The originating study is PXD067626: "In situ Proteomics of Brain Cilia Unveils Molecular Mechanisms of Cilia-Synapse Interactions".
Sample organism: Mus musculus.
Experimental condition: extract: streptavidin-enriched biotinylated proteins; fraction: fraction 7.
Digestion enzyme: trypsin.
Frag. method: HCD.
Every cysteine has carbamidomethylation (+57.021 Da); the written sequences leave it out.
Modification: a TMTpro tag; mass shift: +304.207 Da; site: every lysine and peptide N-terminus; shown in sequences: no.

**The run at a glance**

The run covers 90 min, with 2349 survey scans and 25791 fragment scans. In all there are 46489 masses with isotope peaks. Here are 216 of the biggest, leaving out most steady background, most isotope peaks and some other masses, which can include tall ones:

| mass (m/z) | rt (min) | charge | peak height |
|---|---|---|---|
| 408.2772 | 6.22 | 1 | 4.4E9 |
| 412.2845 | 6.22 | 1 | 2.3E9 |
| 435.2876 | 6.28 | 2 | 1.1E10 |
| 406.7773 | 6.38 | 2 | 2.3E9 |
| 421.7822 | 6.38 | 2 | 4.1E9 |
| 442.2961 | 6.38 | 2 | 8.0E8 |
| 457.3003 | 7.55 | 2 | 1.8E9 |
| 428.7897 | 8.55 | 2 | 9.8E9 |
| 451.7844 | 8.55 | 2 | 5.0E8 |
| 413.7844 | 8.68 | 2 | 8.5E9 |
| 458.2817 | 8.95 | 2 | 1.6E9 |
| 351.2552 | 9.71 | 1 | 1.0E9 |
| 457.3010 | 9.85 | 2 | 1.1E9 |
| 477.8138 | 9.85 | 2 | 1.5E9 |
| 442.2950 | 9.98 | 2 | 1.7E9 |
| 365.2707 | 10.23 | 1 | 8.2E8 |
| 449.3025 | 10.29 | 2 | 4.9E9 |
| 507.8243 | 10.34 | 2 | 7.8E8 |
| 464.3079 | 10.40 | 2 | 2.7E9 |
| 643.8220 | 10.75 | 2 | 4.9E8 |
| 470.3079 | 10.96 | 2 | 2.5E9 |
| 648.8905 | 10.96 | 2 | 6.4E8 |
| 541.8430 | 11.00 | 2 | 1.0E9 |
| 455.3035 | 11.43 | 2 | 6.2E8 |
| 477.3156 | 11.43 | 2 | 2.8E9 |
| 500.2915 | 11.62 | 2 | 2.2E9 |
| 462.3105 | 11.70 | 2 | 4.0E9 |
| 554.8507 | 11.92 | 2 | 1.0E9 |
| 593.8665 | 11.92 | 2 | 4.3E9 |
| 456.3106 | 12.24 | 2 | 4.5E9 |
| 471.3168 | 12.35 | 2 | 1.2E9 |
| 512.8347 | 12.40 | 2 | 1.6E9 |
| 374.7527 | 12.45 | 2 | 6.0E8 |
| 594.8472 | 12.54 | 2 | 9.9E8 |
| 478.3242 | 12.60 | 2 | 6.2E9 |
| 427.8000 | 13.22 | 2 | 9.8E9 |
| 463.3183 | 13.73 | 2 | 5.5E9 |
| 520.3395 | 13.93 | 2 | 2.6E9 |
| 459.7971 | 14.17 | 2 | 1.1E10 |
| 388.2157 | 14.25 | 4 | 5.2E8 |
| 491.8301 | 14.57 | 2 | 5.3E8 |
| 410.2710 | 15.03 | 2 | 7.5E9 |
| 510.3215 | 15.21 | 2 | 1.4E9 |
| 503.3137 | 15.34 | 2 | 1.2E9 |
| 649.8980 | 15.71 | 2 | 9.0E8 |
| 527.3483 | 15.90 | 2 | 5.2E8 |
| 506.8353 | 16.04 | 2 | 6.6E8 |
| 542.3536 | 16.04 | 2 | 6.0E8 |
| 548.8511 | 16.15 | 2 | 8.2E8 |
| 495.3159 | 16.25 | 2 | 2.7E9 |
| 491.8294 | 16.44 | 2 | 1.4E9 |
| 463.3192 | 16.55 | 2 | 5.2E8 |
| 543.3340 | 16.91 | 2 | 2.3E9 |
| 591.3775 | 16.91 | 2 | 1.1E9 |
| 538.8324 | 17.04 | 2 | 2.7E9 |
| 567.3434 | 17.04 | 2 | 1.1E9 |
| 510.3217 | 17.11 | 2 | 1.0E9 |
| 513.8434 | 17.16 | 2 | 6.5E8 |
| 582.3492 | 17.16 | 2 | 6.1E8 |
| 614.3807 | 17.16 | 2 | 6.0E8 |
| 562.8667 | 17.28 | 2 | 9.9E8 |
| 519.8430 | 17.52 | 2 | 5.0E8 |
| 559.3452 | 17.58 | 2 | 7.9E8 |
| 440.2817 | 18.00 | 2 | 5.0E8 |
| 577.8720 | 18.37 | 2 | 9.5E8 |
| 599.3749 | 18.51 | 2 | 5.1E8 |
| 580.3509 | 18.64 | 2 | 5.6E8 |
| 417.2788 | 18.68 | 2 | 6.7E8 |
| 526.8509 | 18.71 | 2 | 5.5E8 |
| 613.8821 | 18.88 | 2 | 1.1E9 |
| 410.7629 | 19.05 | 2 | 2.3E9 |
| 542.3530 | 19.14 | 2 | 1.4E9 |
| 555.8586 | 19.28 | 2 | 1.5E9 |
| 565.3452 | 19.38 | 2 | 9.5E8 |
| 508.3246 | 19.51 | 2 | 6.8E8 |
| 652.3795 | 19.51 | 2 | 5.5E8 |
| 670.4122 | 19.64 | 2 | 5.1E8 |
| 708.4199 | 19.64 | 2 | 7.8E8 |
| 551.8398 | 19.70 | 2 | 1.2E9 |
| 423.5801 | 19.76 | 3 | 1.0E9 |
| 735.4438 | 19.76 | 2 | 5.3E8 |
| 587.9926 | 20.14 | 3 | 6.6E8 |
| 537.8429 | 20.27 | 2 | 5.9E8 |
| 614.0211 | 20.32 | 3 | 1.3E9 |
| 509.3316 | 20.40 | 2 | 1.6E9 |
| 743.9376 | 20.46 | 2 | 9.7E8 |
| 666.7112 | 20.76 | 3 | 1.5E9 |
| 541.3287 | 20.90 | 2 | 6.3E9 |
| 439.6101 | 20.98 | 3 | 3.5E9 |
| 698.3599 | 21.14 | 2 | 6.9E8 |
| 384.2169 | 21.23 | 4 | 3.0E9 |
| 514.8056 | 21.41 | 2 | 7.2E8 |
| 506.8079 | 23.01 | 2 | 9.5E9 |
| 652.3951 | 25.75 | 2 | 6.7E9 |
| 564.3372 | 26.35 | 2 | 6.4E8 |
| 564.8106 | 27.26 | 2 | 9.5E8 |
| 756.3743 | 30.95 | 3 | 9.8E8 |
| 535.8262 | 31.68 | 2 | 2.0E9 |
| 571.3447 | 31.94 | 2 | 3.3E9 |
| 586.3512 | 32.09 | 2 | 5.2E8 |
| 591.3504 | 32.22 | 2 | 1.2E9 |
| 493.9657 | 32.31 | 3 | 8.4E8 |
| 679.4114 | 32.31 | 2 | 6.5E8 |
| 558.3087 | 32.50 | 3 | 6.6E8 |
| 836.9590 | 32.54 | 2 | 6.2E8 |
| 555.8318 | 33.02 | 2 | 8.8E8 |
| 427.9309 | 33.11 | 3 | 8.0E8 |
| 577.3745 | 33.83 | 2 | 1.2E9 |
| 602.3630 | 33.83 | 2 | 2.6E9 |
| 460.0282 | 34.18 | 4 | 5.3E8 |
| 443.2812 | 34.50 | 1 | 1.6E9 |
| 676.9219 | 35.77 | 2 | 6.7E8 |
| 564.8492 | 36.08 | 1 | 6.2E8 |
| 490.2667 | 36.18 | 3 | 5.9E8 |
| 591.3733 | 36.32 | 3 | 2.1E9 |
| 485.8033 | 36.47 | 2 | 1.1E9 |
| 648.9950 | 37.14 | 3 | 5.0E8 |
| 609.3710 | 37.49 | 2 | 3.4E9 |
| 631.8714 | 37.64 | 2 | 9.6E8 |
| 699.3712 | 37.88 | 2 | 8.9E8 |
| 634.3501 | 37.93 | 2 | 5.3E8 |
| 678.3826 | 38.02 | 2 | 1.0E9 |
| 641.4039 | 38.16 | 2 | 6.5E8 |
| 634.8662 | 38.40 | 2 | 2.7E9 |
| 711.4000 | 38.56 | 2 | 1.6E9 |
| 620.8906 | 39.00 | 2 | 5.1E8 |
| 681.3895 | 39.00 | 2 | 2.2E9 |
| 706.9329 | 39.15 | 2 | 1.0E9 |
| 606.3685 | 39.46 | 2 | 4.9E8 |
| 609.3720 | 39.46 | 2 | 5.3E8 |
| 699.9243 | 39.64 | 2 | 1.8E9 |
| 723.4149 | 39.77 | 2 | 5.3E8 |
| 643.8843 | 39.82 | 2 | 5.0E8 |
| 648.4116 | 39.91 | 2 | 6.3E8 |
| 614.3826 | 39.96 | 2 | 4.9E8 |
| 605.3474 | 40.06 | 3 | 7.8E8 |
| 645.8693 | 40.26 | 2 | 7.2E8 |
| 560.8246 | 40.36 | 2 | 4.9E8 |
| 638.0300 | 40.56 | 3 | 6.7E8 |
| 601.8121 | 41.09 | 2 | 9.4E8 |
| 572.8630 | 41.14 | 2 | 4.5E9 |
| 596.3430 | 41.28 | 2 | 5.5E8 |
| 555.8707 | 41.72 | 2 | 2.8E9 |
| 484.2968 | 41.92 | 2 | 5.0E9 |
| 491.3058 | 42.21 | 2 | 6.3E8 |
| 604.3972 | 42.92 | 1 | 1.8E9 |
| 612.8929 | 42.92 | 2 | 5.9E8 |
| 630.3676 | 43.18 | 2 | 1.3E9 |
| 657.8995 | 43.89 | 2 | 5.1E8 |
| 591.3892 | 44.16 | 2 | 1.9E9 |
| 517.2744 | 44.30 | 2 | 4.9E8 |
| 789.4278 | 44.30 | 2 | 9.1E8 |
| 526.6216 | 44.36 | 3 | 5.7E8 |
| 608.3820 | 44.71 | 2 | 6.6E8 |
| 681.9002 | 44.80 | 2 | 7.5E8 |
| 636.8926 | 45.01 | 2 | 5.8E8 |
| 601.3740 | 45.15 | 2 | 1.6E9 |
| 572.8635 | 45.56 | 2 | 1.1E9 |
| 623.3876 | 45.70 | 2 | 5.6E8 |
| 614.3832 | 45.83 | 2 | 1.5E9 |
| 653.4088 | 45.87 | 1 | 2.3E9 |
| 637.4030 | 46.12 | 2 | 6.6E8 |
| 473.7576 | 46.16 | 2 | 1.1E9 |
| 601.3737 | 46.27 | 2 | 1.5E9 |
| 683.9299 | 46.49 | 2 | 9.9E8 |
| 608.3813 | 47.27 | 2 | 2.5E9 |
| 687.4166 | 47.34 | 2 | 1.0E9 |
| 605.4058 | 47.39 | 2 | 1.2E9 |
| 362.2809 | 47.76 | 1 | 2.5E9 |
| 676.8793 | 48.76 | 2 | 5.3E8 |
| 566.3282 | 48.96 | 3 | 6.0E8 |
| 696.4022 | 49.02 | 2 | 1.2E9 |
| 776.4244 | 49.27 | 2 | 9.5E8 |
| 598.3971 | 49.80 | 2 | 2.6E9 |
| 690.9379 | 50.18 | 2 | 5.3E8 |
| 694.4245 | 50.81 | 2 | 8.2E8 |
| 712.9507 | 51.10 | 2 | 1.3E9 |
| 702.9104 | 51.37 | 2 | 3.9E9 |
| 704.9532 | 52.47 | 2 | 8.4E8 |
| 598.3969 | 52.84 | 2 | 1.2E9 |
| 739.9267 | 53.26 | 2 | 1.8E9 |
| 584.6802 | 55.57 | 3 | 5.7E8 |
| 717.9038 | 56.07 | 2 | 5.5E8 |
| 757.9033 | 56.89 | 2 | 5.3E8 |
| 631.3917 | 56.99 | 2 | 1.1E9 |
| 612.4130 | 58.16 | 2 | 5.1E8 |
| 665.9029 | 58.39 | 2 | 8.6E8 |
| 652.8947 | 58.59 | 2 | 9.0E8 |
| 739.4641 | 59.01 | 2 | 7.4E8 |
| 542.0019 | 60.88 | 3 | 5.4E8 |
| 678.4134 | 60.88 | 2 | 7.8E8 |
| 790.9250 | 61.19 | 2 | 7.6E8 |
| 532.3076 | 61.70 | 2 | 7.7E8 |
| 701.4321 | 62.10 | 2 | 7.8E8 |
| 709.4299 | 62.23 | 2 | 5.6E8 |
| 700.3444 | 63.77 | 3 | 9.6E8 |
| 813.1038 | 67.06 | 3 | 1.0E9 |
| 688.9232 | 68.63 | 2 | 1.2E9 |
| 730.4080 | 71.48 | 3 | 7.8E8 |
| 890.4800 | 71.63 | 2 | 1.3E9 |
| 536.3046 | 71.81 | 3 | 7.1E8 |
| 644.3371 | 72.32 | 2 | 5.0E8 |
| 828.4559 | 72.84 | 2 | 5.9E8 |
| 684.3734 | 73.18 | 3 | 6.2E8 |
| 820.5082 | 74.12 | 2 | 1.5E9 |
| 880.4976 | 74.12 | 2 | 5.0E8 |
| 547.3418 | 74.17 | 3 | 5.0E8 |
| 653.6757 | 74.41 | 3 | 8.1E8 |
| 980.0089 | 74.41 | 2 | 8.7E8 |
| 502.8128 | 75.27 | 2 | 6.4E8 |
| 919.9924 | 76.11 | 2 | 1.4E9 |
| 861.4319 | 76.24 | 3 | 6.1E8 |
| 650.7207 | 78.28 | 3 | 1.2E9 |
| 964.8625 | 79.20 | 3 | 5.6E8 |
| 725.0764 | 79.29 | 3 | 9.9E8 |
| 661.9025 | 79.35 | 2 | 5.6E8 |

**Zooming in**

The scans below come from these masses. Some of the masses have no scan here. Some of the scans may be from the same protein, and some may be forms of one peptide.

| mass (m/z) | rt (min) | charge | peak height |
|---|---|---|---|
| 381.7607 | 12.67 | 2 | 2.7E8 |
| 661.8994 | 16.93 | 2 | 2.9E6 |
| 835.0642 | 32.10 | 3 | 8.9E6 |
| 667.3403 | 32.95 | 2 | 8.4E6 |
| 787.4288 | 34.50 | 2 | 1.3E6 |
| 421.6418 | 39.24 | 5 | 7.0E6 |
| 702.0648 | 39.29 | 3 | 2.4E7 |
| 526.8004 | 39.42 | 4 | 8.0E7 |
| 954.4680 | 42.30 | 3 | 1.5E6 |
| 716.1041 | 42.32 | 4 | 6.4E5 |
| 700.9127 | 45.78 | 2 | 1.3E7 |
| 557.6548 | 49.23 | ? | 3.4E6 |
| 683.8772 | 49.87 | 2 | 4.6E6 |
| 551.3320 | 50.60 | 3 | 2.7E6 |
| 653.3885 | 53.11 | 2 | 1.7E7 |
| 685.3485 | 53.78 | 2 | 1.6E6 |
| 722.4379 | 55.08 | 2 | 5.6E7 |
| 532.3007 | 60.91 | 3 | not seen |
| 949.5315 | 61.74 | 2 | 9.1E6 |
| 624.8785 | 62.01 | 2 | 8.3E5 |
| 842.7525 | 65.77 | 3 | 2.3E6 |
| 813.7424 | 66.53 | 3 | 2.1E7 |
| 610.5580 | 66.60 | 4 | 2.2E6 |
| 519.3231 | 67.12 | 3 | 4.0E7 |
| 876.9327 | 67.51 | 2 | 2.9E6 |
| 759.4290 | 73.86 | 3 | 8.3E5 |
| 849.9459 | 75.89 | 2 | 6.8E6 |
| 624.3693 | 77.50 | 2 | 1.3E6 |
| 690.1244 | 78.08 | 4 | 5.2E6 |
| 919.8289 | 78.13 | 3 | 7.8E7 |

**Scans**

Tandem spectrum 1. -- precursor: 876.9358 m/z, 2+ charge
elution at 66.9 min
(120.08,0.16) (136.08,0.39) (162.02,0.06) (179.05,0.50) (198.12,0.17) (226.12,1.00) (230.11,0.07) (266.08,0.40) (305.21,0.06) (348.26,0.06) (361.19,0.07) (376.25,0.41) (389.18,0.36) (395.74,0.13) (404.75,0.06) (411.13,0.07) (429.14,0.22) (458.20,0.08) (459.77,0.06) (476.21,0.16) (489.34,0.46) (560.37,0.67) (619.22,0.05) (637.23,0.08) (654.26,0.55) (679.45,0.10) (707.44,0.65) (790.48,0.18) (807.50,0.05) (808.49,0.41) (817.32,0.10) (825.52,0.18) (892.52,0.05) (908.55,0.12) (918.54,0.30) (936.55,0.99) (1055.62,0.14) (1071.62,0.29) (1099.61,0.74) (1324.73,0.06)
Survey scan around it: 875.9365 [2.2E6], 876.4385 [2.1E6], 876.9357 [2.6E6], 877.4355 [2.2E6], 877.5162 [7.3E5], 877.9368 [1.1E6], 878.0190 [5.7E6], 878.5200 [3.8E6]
Best candidate: AIAFTQYPQYSC
P(correct): 99%
Close rivals: n/a
Interpreted peaks: 226.12 internal PQ, 936.55 b6, 1099.61 b7, 560.37 b3, 707.44 b4, 654.26 y5, 179.05 y1, 489.34 b2, 808.49 b5, 376.25 b1, 266.08 y2, 136.08 immonium Y, 389.18 internal QYP, 918.54 b6-H2O, 1071.62 a7, 429.14 y3, 790.48 b5-H2O, 198.12 internal PQ-CO, 476.21 internal PQYS, 120.08 immonium F, 908.55 a6, 679.45 a4, 817.32 y6, 637.23 y5-NH3, 230.11 internal TQ, 411.13 y3-H2O, 348.26 a1, 305.21 whole tag, 1324.73 b9

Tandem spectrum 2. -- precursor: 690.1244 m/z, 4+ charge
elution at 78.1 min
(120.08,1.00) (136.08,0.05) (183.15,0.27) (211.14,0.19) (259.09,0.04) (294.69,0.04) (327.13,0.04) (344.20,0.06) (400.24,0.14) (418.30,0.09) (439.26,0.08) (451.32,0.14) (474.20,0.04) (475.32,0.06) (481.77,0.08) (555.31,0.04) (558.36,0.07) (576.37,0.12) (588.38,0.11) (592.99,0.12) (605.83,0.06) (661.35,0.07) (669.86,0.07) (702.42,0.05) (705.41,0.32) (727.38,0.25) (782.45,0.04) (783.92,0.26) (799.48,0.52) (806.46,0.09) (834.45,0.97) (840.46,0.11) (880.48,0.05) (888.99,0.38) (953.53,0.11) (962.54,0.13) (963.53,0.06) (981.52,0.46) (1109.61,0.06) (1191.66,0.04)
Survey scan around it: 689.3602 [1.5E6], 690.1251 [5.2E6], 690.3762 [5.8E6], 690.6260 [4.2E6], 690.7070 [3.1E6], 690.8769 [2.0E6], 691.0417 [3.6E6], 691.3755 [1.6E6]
Best candidate: LGTEEFPLIDQTFYPNHK
P(correct): 99%
Close rivals: n/a
Interpreted peaks: 120.08 immonium F, 834.45 b5, 799.48 y4, 981.52 b6, 888.99 y12++, 705.41 b4, 183.15 internal PL-CO, 783.92 y10++, 727.38 y9++, 211.14 internal PL, 400.24 y4++, 451.32 y1, 962.54 y5, 592.99 y12+++, 576.37 b3, 840.46 y11++, 953.53 a6, 588.38 y2, 418.30 b1, 806.46 a5, 481.77 y5++, 439.26 internal PLID, 669.86 y8++, 661.35 y8-NH3++, 558.36 b3-H2O, 605.83 y7++, 1109.61 y6, 475.32 b2, 136.08 immonium Y, 702.42 y3, 880.48 y12-NH3++, 1191.66 b8, 782.45 y4-NH3, 259.09 internal EE, 294.69 y2++, 555.31 y6++

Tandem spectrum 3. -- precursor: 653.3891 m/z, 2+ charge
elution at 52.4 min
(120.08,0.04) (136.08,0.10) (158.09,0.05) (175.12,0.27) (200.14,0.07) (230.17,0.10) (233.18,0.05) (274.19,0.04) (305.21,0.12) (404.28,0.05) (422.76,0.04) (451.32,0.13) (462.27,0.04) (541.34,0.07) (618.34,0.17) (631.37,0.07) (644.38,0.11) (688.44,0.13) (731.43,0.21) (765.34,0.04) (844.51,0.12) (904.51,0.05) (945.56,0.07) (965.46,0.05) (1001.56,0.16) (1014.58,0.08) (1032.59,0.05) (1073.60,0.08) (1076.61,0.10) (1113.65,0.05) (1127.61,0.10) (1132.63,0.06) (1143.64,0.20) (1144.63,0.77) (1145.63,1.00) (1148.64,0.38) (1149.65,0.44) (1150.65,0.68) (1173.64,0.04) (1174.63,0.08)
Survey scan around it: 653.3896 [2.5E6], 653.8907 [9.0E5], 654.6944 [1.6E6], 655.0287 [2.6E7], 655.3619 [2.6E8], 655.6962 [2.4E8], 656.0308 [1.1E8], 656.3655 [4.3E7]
Best candidate: PSELLTSVR
P(correct): 99%
Close rivals: n/a
Interpreted peaks: 175.12 y1, 731.43 b4, 618.34 b3, 688.44 y6, 844.51 b5, 305.21 whole tag, 644.38 precursor-H2O++, 1014.58 b7-H2O, 945.56 b6, 1113.65 b8-H2O, 158.09 y1-NH3, 904.51 y8, 1032.59 b7, 462.27 y4, 274.19 y2

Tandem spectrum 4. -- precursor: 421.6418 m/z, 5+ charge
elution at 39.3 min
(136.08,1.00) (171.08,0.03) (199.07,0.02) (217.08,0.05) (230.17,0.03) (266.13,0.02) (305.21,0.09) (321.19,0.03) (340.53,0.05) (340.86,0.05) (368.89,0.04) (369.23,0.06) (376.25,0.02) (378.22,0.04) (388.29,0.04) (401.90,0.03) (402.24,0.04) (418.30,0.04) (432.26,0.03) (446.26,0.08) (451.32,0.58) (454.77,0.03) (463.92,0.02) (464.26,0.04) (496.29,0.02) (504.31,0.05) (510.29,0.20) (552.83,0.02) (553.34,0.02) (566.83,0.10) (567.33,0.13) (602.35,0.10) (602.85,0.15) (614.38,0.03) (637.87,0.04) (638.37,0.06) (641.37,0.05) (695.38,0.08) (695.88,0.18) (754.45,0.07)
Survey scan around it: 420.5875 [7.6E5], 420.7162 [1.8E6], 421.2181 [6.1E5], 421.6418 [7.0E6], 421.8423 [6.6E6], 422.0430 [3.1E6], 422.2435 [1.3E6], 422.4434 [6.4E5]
Best candidate: AQHLHQLAADTYK
P(correct): 99%
Close rivals: n/a
Interpreted peaks: 136.08 immonium Y, 451.32 y1, 510.29 b6++, 567.33 b7++ M+1, 602.35 b8++, 566.83 b7++, 305.21 whole tag, 446.26 b5++, 695.38 b10++, 754.45 b4, 638.37 b9++ M+1, 340.86 b6+++ M+1, 340.53 b6+++, 641.37 b3, 504.31 b2, 217.08 internal DT, 637.87 b9++, 402.24 b8+++ M+1, 378.22 b7+++, 614.38 y2, 321.19 b3++, 401.90 b8+++, 266.13 internal QH, 376.25 b1, 199.07 internal DT-H2O, 463.92 b10+++

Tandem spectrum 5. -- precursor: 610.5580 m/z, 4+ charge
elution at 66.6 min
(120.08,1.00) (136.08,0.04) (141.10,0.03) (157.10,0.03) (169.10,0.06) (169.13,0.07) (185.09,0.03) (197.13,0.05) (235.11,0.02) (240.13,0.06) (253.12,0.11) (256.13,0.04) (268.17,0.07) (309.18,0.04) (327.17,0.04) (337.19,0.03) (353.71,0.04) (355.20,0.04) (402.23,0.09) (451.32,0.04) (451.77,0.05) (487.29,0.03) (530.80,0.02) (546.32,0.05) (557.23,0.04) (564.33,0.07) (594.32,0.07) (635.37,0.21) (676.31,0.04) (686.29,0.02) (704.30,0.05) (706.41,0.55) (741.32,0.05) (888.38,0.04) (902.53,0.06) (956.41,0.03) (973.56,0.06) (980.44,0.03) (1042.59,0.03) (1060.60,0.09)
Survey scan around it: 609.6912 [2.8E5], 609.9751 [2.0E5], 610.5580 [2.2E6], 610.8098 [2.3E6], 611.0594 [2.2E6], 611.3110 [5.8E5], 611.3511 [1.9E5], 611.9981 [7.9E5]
Best candidate: ASTAAPVASPAAPSPGSSGGGGFFS
P(correct): 90%
Close rivals: n/a
Interpreted peaks: 120.08 immonium F, 706.41 b5, 635.37 b4, 253.12 y2, 1060.60 b9, 268.17 internal APV, 169.13 internal PV-CO, 564.33 b3, 902.53 b7, 240.13 internal AAP, 973.56 b8, 169.10 internal AP, 546.32 b3-H2O, 197.13 internal PV, 355.20 internal PVAS, 256.13 internal ASP, 327.17 internal ASPA, 337.19 internal PAAP, 185.09 internal SP, 157.10 internal SP-CO, 1042.59 b9-H2O, 956.41 y11, 141.10 internal AP-CO, 235.11 y2-H2O

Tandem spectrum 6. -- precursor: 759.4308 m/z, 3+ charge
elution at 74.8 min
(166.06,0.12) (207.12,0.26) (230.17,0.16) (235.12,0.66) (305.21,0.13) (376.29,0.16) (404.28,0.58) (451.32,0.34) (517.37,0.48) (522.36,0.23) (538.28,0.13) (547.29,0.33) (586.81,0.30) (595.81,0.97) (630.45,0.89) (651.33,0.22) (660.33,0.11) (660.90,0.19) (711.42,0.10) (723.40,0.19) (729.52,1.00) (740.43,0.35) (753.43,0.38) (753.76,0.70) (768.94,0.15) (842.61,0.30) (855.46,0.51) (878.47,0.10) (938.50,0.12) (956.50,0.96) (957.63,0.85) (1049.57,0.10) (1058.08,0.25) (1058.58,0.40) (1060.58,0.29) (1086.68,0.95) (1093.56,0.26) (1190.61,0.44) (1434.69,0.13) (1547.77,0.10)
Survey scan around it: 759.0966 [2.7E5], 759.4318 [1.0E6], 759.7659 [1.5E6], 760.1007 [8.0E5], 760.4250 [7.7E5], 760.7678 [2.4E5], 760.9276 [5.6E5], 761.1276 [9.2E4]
Best candidate: VLLVIDEPHTDW[+31.9898]AK
P(correct): 90%
Close rivals: n/a
Interpreted peaks: 729.52 b4, 595.81 y7++, 956.50 y5, 1086.68 b7, 630.45 b3, 957.63 b6, 753.76 precursor-NH3+++, 235.12 internal PH, 404.28 b1, 855.46 y4, 517.37 b2, 1190.61 y7, 753.43 precursor-H2O+++, 740.43 y3, 451.32 y1, 547.29 y6++, 586.81 y7-H2O++, 842.61 b5, 1093.56 y6, 207.12 internal PH-CO, 522.36 y2, 651.33 y8-H2O++, 723.40 y3-NH3, 660.90 b9++, 376.29 a1, 768.94 b11++, 538.28 y6-H2O++, 305.21 whole tag, 1434.69 y9, 938.50 y5-H2O, 660.33 y8++, 1547.77 y10, 711.42 b10++

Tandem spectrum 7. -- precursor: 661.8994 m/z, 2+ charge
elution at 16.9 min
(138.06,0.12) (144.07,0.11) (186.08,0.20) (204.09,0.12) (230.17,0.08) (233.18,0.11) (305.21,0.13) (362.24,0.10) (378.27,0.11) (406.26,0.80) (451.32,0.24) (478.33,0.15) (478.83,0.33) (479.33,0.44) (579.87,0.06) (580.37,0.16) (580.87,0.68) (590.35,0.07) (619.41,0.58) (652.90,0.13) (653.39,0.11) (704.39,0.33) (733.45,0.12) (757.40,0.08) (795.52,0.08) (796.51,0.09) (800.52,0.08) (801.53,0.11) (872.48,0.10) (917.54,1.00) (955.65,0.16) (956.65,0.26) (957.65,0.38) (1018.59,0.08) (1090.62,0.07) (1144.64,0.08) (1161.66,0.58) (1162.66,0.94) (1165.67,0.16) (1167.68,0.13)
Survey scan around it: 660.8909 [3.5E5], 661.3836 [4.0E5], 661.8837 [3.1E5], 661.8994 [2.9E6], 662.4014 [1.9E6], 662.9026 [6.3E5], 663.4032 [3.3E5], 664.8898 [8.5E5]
Best candidate: TPSNPAK
P(correct): 85%
Close rivals: something else, 15%
Interpreted peaks: 917.54 y6, 406.26 b1, 619.41 y3, 704.39 b4, 451.32 y1, 652.90 precursor-H2O++, 305.21 whole tag, 733.45 y4, 653.39 precursor-NH3++, 378.27 a1, 872.48 b6, 590.35 b3

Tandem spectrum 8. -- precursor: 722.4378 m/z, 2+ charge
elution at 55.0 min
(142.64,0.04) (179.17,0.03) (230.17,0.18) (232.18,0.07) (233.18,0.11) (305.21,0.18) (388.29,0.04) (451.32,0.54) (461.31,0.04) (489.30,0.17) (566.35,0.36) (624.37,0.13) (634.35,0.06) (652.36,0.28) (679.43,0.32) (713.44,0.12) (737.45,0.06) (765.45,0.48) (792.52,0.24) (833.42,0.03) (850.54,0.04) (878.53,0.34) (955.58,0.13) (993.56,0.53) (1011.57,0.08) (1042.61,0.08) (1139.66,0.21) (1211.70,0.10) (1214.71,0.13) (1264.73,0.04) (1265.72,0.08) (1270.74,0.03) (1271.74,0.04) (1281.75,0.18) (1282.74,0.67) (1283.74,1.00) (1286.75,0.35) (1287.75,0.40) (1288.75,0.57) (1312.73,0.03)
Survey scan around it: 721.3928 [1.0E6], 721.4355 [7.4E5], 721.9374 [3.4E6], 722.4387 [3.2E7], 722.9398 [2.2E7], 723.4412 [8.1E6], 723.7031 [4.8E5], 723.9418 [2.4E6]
Best candidate: PSYLIDK
P(correct): 99%
Close rivals: n/a
Interpreted peaks: 451.32 y1, 993.56 b6, 765.45 b4, 566.35 y2, 878.53 b5, 679.43 y3, 652.36 b3, 792.52 y4, 305.21 whole tag, 489.30 b2, 624.37 a3, 955.58 y5, 713.44 precursor-H2O++, 1042.61 y6, 634.35 b3-H2O, 737.45 a4, 461.31 a2, 850.54 a5

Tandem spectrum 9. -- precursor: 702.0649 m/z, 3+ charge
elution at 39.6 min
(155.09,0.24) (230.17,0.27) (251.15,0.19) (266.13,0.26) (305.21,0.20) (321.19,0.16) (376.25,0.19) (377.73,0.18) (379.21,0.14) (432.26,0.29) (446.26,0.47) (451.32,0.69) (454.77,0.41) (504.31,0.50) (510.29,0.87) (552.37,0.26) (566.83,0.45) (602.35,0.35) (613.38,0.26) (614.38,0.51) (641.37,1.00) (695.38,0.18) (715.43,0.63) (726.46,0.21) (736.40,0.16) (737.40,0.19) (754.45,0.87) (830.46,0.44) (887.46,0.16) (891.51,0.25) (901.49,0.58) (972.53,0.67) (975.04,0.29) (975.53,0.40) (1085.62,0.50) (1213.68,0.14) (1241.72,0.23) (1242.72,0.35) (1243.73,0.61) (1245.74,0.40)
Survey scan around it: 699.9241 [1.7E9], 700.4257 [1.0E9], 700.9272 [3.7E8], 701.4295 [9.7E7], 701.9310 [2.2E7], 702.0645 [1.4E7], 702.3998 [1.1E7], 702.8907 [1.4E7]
Same neutral mass as scan 4, in a different charge state and at about the same time. The peaks in common include scan 4's b4, b5++, b6++, b7++, b8++, b10++, y1 and y2.
Best candidate: AQHLHQLAADTYK
P(correct): 99%
Close rivals: n/a
Interpreted peaks: 641.37 b3, 510.29 b6++, 754.45 b4, 451.32 y1, 972.53 y6, 715.43 y3, 901.49 y5, 614.38 y2, 504.31 b2, 1085.62 y7, 446.26 b5++, 566.83 b7++, 830.46 y4, 602.35 b8++, 613.38 a3, 266.13 internal QH, 891.51 b5, 726.46 a4, 305.21 whole tag, 251.15 internal HL, 376.25 b1, 377.73 b4++, 695.38 b10++, 321.19 b3++, 1213.68 y8, 379.21 internal QHL

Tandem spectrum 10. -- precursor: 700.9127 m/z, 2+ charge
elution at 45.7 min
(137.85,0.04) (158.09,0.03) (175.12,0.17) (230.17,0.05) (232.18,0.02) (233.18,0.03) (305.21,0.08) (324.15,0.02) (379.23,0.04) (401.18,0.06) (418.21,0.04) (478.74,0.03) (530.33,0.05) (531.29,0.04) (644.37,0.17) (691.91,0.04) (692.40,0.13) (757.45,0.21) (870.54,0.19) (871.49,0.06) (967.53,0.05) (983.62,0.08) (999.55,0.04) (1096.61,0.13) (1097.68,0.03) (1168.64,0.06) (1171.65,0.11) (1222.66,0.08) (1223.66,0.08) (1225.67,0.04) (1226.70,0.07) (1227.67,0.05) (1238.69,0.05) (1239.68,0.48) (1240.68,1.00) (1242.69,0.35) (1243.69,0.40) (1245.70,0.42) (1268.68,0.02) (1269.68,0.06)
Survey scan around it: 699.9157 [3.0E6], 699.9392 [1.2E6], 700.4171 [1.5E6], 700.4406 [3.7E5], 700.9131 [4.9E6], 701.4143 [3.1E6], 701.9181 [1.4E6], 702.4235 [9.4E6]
Best candidate: PQNLLINER
P(correct): 99%
Close rivals: n/a
Interpreted peaks: 757.45 b4, 870.54 b5, 175.12 y1, 644.37 b3, 692.40 precursor-NH3++, 983.62 b6, 305.21 whole tag, 1226.70 b8, 871.49 y7, 401.18 y3-NH3, 530.33 b2, 691.91 precursor-H2O++, 531.29 y4, 418.21 y3, 999.55 y8, 379.23 y6++, 158.09 y1-NH3

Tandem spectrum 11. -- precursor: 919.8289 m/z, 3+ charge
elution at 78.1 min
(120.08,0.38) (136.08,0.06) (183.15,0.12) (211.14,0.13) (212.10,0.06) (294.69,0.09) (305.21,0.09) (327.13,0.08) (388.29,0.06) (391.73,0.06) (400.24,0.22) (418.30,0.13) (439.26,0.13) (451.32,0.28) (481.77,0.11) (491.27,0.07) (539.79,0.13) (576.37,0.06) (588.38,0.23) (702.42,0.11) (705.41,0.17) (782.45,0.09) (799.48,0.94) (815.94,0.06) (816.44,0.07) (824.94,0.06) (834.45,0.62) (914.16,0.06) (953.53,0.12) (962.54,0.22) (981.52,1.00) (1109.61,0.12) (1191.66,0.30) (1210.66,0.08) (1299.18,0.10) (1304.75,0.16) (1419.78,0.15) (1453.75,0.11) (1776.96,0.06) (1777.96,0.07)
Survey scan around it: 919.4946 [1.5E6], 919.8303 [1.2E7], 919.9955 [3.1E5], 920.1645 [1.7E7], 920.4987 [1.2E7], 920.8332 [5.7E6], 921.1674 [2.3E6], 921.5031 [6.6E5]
Same neutral mass as scan 2, at another charge and at about the same time. Shared peaks include scan 2's y2, y2++, y3, y4, y4++, y5, y5++ and y6.
Best candidate: LGTEEFPLIDQTFYPNHK
P(correct): 99%
Close rivals: n/a
Interpreted peaks: 981.52 b6, 799.48 y4, 834.45 b5, 120.08 immonium F, 1191.66 b8, 451.32 y1, 588.38 y2, 400.24 y4++, 962.54 y5, 705.41 b4, 1304.75 b9, 1419.78 b10, 418.30 b1, 439.26 internal PLID, 211.14 internal PL, 183.15 internal PL-CO, 953.53 a6, 1109.61 y6, 481.77 y5++, 1453.75 y9, 702.42 y3, 294.69 y2++, 305.21 whole tag, 782.45 y4-NH3, 1210.66 y7, 816.44 b5-H2O, 1777.96 y12 M+1, 914.16 precursor-NH3+++, 576.37 b3, 391.73 y4-NH3++, 212.10 internal PN, 136.08 immonium Y, 1776.96 y12

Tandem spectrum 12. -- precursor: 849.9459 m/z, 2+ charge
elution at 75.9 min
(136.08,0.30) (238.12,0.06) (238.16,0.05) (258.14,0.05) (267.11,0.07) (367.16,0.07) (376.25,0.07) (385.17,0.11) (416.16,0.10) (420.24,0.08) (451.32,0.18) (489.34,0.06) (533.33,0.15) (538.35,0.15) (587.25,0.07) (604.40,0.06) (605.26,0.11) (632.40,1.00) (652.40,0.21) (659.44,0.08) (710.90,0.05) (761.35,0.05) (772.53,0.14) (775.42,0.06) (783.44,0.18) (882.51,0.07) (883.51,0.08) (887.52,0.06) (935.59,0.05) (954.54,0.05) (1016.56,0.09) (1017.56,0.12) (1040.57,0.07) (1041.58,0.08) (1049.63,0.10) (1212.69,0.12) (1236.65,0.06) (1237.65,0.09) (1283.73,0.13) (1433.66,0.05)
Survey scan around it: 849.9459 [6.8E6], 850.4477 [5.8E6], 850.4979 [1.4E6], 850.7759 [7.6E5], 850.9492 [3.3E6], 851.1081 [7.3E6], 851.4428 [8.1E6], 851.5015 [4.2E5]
Best candidate: AIIGLYNYAHEM
P(correct): 99%
Close rivals: n/a
Interpreted peaks: 136.08 immonium Y, 772.53 b5, 1283.73 b9, 1212.69 b8, 416.16 y3, 1049.63 b7, 659.44 b4, 376.25 b1, 489.34 b2, 775.42 b11++, 935.59 b6, 710.90 b10++

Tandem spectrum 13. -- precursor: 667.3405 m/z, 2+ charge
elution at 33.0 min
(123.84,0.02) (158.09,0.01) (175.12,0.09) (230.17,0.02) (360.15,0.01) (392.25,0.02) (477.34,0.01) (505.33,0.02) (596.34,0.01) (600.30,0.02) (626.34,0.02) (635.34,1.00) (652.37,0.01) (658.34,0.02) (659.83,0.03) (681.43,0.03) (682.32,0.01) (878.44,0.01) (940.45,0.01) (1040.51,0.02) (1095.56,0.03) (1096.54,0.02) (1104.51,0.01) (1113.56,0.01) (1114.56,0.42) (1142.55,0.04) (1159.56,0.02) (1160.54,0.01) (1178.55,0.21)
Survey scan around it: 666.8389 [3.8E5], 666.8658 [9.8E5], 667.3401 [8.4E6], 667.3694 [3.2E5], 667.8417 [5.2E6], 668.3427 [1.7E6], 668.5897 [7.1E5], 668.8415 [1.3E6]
Best candidate: SLM[+15.9949]FGTSDR
P(correct): 75%
Close rivals: something else, 25%
Interpreted peaks: 635.34 precursor-CH4SO++, 175.12 y1, 1095.56 b8-CH4SO, 658.34 precursor-H2O++, 1159.56 b8, 505.33 b2, 392.25 b1, 652.37 b3, 682.32 y6, 477.34 a2, 158.09 y1-NH3, 360.15 y3-NH3, 878.44 y8-CH4SO

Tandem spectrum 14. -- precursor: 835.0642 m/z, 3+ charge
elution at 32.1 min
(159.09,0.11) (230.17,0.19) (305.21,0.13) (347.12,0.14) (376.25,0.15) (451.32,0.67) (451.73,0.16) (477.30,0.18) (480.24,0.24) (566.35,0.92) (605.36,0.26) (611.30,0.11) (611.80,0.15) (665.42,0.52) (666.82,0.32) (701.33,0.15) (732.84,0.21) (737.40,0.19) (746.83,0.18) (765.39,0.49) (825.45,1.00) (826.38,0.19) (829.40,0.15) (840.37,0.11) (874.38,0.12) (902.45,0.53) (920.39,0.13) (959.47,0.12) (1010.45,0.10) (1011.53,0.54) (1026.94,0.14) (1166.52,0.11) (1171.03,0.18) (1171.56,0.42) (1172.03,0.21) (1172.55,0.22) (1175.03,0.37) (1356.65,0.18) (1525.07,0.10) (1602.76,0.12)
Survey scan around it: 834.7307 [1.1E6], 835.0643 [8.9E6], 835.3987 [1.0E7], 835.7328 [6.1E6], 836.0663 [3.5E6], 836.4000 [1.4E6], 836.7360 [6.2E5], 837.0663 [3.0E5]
Best candidate: ATQCHGSTGQCWCVDK
P(correct): 99%
Close rivals: n/a
Interpreted peaks: 825.45 y4, 566.35 y2, 451.32 y1, 1011.53 y5, 902.45 b5, 665.42 y3, 765.39 b4, 1171.56 y6, 666.82 b10++, 605.36 b3, 480.24 b6++, 737.40 a4, 746.83 b11++, 477.30 b2, 1356.65 y8, 451.73 b5++, 376.25 b1, 829.40 precursor-NH3+++, 1026.94 b15++, 347.12 internal CW, 305.21 whole tag, 959.47 b6, 159.09 immonium W

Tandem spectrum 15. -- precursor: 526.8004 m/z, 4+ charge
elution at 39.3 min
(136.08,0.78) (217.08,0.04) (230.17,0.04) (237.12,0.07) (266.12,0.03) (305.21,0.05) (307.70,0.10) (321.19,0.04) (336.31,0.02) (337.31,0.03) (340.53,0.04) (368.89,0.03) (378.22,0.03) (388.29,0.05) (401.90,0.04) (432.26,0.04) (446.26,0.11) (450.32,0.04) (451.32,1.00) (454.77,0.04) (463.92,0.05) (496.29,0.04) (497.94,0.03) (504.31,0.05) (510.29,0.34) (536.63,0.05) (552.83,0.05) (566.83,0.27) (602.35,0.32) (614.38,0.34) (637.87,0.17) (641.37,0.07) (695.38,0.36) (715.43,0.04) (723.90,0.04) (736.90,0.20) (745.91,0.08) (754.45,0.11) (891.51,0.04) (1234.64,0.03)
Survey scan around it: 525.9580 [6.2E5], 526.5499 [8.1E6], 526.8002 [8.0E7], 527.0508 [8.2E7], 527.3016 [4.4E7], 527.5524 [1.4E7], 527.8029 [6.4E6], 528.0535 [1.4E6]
Same neutral mass as scan 4, in a different charge state and at about the same time. Recurring here: that scan's b7+++, b8++, b8+++, b9++, b10++, b10+++, y1 and y2.
Best candidate: AQHLHQLAADTYK
P(correct): 99%
Close rivals: n/a
Interpreted peaks: 451.32 y1, 136.08 immonium Y, 695.38 b10++, 614.38 y2, 510.29 b6++, 602.35 b8++, 566.83 b7++, 736.90 b11-H2O++, 637.87 b9++, 754.45 b4, 446.26 b5++, 307.70 y2++, 745.91 b11++, 641.37 b3, 504.31 b2, 463.92 b10+++, 305.21 whole tag, 340.53 b6+++, 891.51 b5, 723.90 y10-NH3++, 217.08 internal DT, 715.43 y3, 321.19 b3++, 401.90 b8+++, 378.22 b7+++, 266.12 internal QH

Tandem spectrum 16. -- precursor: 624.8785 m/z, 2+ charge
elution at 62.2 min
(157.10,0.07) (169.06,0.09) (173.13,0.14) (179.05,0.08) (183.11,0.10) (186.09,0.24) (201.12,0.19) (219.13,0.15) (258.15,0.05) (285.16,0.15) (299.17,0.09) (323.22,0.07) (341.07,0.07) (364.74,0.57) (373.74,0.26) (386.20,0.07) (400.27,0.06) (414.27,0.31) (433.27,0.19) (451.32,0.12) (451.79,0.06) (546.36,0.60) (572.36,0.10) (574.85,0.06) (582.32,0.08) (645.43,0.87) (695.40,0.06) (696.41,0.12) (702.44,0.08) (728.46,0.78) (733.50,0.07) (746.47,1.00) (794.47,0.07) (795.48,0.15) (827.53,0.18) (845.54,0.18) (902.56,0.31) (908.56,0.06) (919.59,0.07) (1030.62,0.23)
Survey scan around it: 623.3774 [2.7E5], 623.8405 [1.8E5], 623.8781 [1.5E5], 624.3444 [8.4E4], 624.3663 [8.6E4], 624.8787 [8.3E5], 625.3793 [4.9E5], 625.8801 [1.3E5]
Best candidate: GALVTVGQLS
P(correct): 99%
Close rivals: n/a
Interpreted peaks: 746.47 b5, 645.43 b4, 728.46 b5-H2O, 546.36 b3, 902.56 b7, 186.09 internal GQ, 1030.62 b8, 201.12 y2-H2O, 433.27 b2, 845.54 b6, 827.53 b6-H2O, 219.13 y2, 285.16 internal VGQ, 299.17 internal GQL, 386.20 y4-H2O, 157.10 internal VG, 258.15 internal TVG

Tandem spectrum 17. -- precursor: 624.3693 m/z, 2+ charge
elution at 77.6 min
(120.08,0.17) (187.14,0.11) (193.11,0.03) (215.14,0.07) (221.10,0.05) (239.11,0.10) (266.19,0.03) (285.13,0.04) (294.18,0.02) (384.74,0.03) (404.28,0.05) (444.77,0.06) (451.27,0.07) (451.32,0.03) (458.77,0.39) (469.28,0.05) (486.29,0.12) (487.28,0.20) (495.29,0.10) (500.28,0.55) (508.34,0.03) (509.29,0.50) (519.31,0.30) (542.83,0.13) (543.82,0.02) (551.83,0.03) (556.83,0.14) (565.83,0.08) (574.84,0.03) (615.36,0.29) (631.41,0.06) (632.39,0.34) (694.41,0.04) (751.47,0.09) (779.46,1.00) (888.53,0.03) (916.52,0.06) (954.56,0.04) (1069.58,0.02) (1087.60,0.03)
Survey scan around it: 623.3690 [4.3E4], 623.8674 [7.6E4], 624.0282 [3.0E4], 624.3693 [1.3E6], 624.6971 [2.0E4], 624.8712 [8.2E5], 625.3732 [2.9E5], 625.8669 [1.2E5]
Best candidate: VDIFHTLV
P(correct): 99%
Close rivals: n/a
Interpreted peaks: 779.46 b4, 500.28 b6-H2O++, 509.29 b6++, 458.77 b5++, 632.39 b3, 519.31 b2, 615.36 precursor-H2O++, 120.08 immonium F, 556.83 b7-H2O++, 187.14 internal TL-CO, 239.11 internal HT, 751.47 a4, 565.83 b7++, 451.27 y4-H2O, 215.14 internal TL, 916.52 b5, 469.28 y4, 404.28 b1, 221.10 internal HT-H2O, 285.13 internal FH, 888.53 a5

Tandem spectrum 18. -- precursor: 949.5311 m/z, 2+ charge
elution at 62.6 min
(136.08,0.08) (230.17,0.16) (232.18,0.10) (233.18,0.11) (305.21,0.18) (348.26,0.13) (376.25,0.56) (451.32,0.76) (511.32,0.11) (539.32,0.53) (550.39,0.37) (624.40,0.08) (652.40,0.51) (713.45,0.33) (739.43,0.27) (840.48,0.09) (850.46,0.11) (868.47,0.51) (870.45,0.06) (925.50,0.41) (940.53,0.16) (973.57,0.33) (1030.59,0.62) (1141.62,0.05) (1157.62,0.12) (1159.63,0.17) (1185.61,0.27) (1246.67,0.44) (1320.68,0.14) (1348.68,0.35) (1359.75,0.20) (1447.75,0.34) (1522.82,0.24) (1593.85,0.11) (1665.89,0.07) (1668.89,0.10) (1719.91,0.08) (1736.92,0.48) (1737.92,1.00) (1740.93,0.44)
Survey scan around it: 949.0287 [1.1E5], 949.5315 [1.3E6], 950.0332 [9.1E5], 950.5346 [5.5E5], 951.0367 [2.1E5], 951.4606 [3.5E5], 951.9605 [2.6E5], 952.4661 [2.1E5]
Best candidate: AYLSEGPYYVK
P(correct): 99%
Close rivals: n/a
Interpreted peaks: 451.32 y1, 1030.59 y6, 376.25 b1, 539.32 b2, 652.40 b3, 868.47 b5, 1246.67 y8, 925.50 b6, 550.39 y2, 1348.68 b9, 1447.75 b10, 973.57 y5, 713.45 y3, 1185.61 b8, 739.43 b4, 1522.82 y10, 1359.75 y9, 305.21 whole tag, 1159.63 y7, 940.53 precursor-H2O++, 1320.68 a9, 348.26 a1, 1157.62 a8, 850.46 b5-H2O, 511.32 a2, 840.48 a5, 624.40 a3, 136.08 immonium Y, 1141.62 y7-H2O

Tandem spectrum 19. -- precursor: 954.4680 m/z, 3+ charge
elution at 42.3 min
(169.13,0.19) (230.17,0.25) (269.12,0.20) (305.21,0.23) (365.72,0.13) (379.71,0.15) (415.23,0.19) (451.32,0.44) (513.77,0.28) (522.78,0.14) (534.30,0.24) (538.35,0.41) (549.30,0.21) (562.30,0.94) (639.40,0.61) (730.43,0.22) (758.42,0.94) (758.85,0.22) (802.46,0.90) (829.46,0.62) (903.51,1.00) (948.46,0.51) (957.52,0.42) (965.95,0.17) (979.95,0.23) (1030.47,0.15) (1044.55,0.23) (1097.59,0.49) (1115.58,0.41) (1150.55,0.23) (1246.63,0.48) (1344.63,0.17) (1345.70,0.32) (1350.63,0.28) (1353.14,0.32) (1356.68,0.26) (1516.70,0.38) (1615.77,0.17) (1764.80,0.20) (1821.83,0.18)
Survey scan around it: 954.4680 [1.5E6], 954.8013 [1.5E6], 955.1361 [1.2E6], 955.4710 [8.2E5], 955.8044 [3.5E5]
Best candidate: PCPVAQSAMVCGSDGHTYTSK
P(correct): 99%
Close rivals: n/a
Interpreted peaks: 903.51 y5, 562.30 b2, 758.42 b4, 802.46 y4, 829.46 b5, 639.40 y3, 948.46 precursor-H2O+++, 1097.59 y7, 1246.63 b9, 451.32 y1, 957.52 b6, 1115.58 b8, 538.35 y2, 1516.70 y11, 1345.70 b10, 1356.68 y10, 534.30 a2, 979.95 b16++, 1150.55 y19++, 1044.55 b7, 305.21 whole tag, 730.43 a4, 758.85 y11++, 549.30 y7++, 1764.80 b14, 1821.83 b15, 1615.77 y12, 1030.47 b17++

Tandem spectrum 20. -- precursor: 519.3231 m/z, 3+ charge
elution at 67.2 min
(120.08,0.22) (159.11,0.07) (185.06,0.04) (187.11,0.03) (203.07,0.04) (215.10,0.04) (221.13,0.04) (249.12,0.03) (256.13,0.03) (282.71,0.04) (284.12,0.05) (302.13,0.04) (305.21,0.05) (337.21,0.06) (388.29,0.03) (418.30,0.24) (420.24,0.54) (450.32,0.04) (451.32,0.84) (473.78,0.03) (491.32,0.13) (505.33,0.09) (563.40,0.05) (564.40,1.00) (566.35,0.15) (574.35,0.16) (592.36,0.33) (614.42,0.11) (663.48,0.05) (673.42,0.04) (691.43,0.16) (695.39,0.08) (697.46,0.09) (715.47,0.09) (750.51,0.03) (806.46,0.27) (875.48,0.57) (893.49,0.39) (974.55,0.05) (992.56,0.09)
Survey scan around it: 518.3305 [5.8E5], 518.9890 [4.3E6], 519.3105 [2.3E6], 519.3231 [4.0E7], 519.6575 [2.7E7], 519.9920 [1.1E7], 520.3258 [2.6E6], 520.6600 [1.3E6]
Best candidate: LSSVDSVLK
P(correct): 99%
Close rivals: n/a
Interpreted peaks: 564.40 y2, 451.32 y1, 875.48 b6-H2O, 893.49 b6, 592.36 b3, 806.46 b5, 418.30 b1, 574.35 b3-H2O, 691.43 b4, 505.33 b2, 992.56 b7, 159.11 internal SV-CO, 284.12 internal SVD-H2O, 974.55 b7-H2O, 305.21 whole tag, 663.48 y3, 302.13 internal SVD, 673.42 b4-H2O, 215.10 internal VD, 185.06 internal DS-H2O, 282.71 y2++, 203.07 internal DS, 187.11 internal SV, 750.51 y4

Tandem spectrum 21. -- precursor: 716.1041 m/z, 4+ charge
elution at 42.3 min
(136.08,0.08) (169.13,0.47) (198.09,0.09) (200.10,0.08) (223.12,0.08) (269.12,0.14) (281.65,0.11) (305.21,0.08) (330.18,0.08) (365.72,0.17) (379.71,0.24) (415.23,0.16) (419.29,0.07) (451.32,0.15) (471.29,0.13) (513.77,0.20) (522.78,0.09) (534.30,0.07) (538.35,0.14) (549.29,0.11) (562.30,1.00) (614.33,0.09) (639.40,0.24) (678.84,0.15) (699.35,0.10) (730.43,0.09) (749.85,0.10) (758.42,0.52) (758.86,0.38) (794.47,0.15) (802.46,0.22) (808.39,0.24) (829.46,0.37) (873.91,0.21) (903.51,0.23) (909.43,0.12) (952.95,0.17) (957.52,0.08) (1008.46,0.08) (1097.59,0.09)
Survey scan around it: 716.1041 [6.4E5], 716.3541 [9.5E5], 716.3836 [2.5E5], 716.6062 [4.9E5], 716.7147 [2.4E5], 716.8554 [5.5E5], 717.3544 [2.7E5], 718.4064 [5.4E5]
Same neutral mass as scan 19, in a different charge state and at about the same time. Recurring here: scan 19's b6, y1, y2, y3, y4, y5, y7 and y11++.
Best candidate: PCPVAQSAMVCGSDGHTYTSK
P(correct): 99%
Close rivals: n/a
Interpreted peaks: 562.30 b2, 758.42 b4, 758.86 y11++, 829.46 b5, 808.39 y12++, 639.40 y3, 903.51 y5, 802.46 y4, 873.91 y13++, 952.95 y15++, 451.32 y1, 678.84 y10++, 538.35 y2, 909.43 y14++, 749.85 y11-H2O++, 1097.59 y7, 730.43 a4, 305.21 whole tag, 136.08 immonium Y, 1008.46 y16-NH3++, 200.10 internal AQ, 957.52 b6, 534.30 a2

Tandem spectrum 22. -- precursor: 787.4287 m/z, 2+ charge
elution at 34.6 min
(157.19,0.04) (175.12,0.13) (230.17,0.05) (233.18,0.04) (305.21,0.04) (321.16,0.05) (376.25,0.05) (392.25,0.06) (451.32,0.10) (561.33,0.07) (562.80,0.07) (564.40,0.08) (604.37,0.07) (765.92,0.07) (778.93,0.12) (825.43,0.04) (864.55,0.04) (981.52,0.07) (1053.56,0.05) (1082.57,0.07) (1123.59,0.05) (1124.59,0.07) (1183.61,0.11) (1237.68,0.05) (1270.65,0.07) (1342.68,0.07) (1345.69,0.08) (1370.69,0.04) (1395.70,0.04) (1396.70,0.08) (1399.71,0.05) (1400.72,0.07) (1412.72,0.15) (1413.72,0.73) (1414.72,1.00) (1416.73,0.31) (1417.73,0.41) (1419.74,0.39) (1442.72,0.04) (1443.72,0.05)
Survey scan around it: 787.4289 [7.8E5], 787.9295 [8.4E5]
Best candidate: STTGSSLNAIYR
P(correct): 80%
Close rivals: something else, 20%
Interpreted peaks: 175.12 y1, 778.93 precursor-NH3++, 1124.59 b9 M+1, 392.25 b1, 321.16 y2-NH3, 1123.59 b9, 825.43 b6, 305.21 whole tag

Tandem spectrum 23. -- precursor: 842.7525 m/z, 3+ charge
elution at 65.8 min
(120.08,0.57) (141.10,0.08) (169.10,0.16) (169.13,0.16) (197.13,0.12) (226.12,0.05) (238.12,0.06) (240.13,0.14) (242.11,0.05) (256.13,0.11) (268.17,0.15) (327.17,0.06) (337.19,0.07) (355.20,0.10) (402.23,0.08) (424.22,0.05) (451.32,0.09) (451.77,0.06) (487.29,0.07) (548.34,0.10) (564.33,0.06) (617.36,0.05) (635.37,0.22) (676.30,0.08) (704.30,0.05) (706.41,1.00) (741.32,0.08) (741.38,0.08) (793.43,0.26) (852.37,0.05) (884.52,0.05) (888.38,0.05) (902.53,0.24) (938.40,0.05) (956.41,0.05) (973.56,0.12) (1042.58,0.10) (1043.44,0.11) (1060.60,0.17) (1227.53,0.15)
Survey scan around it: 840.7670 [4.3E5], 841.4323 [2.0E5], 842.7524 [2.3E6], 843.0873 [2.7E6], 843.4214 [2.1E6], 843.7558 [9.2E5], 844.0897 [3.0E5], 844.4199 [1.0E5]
Compared with scan 5, this peptide measures about 87.03 Da heavier. Shared peaks include that scan's b3, b4, b5, b7, b8 and b9. Shifted by that mass: scan 5's y11 to 1043.44 (y12 here).
Best candidate: ASTAAPVASPAAPSPGSSGGGGFFSS
P(correct): 90%
Close rivals: n/a
Interpreted peaks: 706.41 b5, 120.08 immonium F, 902.53 b7, 635.37 b4, 1060.60 b9, 169.10 internal AP, 169.13 internal PV-CO, 268.17 internal APV, 1227.53 y14, 240.13 internal AAP, 197.13 internal PV, 973.56 b8, 256.13 internal ASP, 1043.44 y12, 355.20 internal PVAS, 1042.58 b9-H2O, 141.10 internal AP-CO, 337.19 internal PAAP, 238.12 internal ASP-H2O, 327.17 internal ASPA, 564.33 b3, 424.22 internal PAAPS, 242.11 internal SPG, 617.36 b4-H2O, 884.52 b7-H2O

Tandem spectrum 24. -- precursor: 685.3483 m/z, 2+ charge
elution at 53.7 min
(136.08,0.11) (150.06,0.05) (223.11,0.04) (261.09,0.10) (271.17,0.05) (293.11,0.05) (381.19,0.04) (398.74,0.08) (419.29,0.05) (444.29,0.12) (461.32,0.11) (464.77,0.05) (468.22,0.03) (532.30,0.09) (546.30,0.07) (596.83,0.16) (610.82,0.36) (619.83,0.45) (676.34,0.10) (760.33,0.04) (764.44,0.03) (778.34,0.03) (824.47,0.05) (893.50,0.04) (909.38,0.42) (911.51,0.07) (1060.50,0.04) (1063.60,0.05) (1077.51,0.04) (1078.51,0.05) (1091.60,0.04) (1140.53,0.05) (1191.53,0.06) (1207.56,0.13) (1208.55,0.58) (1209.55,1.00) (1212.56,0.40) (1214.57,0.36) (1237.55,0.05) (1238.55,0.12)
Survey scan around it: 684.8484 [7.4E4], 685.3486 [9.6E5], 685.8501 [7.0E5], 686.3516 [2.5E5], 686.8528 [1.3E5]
Best candidate: RPPWSYEM
P(correct): 95%
Close rivals: n/a
Interpreted peaks: 909.38 y7, 610.82 b7++, 461.32 b1, 136.08 immonium Y, 261.09 y2-H2O, 676.34 precursor-H2O++, 911.51 b5-NH3, 546.30 b6++, 150.06 y1, 464.77 b5++, 1063.60 a6, 824.47 b4-NH3, 381.19 internal PPW, 760.33 internal PPWSYE, 1091.60 b6, 468.22 internal PPWS

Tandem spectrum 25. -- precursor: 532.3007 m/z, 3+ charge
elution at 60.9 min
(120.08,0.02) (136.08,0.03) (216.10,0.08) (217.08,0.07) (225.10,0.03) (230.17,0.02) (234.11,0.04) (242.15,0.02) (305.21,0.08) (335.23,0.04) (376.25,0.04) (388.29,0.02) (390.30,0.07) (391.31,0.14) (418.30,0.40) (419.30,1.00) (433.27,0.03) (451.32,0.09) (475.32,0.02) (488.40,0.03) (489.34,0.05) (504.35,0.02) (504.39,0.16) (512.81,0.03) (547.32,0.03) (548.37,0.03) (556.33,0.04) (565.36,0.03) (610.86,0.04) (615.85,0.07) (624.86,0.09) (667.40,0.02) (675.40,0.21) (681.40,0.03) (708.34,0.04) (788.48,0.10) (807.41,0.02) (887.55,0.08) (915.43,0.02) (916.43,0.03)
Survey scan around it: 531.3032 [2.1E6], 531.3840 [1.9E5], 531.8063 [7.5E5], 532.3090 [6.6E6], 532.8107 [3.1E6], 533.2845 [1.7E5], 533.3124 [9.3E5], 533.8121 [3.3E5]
Best candidate: ALADLVHSHIQS
P(correct): 99%
Close rivals: n/a
Interpreted peaks: 675.40 b4, 788.48 b5, 624.86 b9++, 887.55 b6, 216.10 y2-H2O, 305.21 whole tag, 217.08 y2-NH3, 615.85 b9-H2O++, 489.34 b2, 708.34 y6, 556.33 b8++, 234.11 y2, 376.25 b1, 681.40 b10++, 512.81 b7++, 547.32 b8-H2O++, 807.41 y7

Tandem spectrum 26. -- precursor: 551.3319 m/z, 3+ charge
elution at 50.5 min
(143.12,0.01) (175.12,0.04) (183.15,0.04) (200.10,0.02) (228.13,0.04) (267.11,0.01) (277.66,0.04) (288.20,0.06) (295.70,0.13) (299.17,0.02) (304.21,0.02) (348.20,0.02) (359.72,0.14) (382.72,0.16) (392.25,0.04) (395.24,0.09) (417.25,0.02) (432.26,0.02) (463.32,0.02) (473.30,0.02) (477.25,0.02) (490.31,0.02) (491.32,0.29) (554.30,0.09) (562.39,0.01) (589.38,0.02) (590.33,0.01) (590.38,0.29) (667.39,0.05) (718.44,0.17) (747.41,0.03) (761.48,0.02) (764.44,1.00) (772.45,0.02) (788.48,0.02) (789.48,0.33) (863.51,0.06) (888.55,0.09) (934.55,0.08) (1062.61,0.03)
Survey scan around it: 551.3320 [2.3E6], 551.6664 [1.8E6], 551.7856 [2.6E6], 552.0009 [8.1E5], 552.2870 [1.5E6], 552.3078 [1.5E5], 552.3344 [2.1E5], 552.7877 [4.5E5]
Best candidate: SVVQAVPLHELR
P(correct): 99%
Close rivals: n/a
Interpreted peaks: 764.44 y6, 789.48 b5, 491.32 b2, 590.38 b3, 718.44 b4, 382.72 y6++, 554.30 y4, 888.55 b6, 934.55 y8, 863.51 y7, 288.20 y2, 667.39 y5, 277.66 y4++, 392.25 b1, 175.12 y1, 228.13 internal VQ, 1062.61 y9, 747.41 y6-NH3, 417.25 y3, 477.25 internal PLHE, 473.30 b2-H2O, 200.10 internal QA, 463.32 a2, 432.26 y7++, 299.17 internal VQA, 761.48 a5, 772.45 b5-NH3, 348.20 internal PLH, 562.39 a3, 590.33 internal PLHEL, 267.11 internal HE

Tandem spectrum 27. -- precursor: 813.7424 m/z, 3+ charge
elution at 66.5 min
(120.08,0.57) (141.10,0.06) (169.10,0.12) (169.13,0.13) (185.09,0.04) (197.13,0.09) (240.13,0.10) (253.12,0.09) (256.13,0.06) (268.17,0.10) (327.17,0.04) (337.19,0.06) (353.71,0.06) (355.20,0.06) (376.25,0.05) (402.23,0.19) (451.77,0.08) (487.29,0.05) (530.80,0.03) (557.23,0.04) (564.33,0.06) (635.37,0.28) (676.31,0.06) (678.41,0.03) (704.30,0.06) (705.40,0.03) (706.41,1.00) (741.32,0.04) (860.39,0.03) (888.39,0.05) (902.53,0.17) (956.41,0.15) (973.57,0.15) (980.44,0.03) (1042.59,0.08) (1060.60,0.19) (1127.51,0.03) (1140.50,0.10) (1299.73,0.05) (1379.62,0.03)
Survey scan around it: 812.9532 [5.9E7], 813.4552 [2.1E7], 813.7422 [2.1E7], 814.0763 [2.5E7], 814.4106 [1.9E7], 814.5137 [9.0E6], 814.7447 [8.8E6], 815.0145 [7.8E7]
Same neutral mass as scan 5, at another charge and at about the same time. Recurring here: scan 5's b3, b4, b5, b7, b8, b9, y2 and y11.
Best candidate: ASTAAPVASPAAPSPGSSGGGGFFS
P(correct): 90%
Close rivals: n/a
Interpreted peaks: 706.41 b5, 120.08 immonium F, 635.37 b4, 1060.60 b9, 902.53 b7, 956.41 y11, 973.57 b8, 169.13 internal PV-CO, 169.10 internal AP, 268.17 internal APV, 1140.50 y13, 240.13 internal AAP, 197.13 internal PV, 253.12 y2, 1042.59 b9-H2O, 355.20 internal PVAS, 141.10 internal AP-CO, 337.19 internal PAAP, 256.13 internal ASP, 564.33 b3, 1299.73 b12, 376.25 b1, 185.09 internal SP, 327.17 internal ASPA, 678.41 a5, 1379.62 y16

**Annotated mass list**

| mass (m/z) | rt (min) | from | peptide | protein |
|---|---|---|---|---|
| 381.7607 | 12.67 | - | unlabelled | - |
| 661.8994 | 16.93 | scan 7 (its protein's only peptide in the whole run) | TPSNPAK | Smg1 (rests on one peptide) |
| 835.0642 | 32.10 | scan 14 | ATQCHGSTGQCWCVDK | Spock1 |
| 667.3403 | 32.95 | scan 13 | SLM[+15.9949]FGTSDR (uncertain) | Gh1, if the peptide is right |
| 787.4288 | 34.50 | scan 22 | STTGSSLNAIYR (uncertain) | Fech, if the peptide is right |
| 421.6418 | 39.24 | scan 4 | AQHLHQLAADTYK | Gh1 |
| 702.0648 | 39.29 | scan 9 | AQHLHQLAADTYK | Gh1 |
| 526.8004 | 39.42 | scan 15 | AQHLHQLAADTYK | Gh1 |
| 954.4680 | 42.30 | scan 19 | PCPVAQSAMVCGSDGHTYTSK | Spock1 |
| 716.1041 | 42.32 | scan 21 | PCPVAQSAMVCGSDGHTYTSK | Spock1 |
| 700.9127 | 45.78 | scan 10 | PQNLLINER | Cdk17 (or a close relative) |
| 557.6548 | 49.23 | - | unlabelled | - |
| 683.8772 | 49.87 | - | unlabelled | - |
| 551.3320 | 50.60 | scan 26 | SVVQAVPLHELR | Psmd5 |
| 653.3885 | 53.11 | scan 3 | PSELLTSVR | Nckap1 |
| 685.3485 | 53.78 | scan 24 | RPPWSYEM | Gnl1 |
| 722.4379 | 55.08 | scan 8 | PSYLIDK | Nckap1 |
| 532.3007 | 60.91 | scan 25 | ALADLVHSHIQS | Fech |
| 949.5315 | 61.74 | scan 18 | AYLSEGPYYVK | Psmd5 |
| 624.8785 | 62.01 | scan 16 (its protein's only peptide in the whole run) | GALVTVGQLS | Slc25a10 (rests on one peptide) |
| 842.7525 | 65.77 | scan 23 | ASTAAPVASPAAPSPGSSGGGGFFSS | Syn1 |
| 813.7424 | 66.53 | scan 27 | ASTAAPVASPAAPSPGSSGGGGFFS | Syn1 |
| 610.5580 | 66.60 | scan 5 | ASTAAPVASPAAPSPGSSGGGGFFS | Syn1 |
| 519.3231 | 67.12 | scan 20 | LSSVDSVLK | Nckap1 |
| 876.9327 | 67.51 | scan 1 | AIAFTQYPQYSC | Fech |
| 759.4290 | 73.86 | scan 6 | VLLVIDEPHTDW[+31.9898]AK | Syn1 |
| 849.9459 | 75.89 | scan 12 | AIIGLYNYAHEM | Nckap1 |
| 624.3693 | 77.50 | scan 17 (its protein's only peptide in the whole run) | VDIFHTLV | Ift27 (rests on one peptide) |
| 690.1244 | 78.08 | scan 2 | LGTEEFPLIDQTFYPNHK | Syn1 |
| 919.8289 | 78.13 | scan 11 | LGTEEFPLIDQTFYPNHK | Syn1 |

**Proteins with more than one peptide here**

- Scans 1 and 25: 2 peptides of Ferrochelatase, mitochondrial (Fech, P22315). These scans cover residues 184-195 and 379-390 of its 422 residues. Scan 22 may belong here too.
- Scans 2, 5, 6, 11, 23 and 27: 4 peptides of Synapsin-1 (Syn1, O88935). These scans cover residues 54-79, 115-128 and 239-256 of its 706 residues.
- Scans 3, 8, 12 and 20: 4 peptides of Nck-associated protein 1 (Nckap1, P28660). These scans cover residues 45-51, 155-166, 736-744 and 897-905 of its 1128 residues.
- Scans 14, 19 and 21: 2 peptides of Testican-1 (Spock1, Q62288). These scans cover residues 141-161 and 348-363 of its 442 residues.
- Scans 18 and 26: 2 peptides of 26S proteasome non-ATPase regulatory subunit 5 (Psmd5, Q8BJY1). These scans cover residues 27-38 and 483-493 of its 504 residues.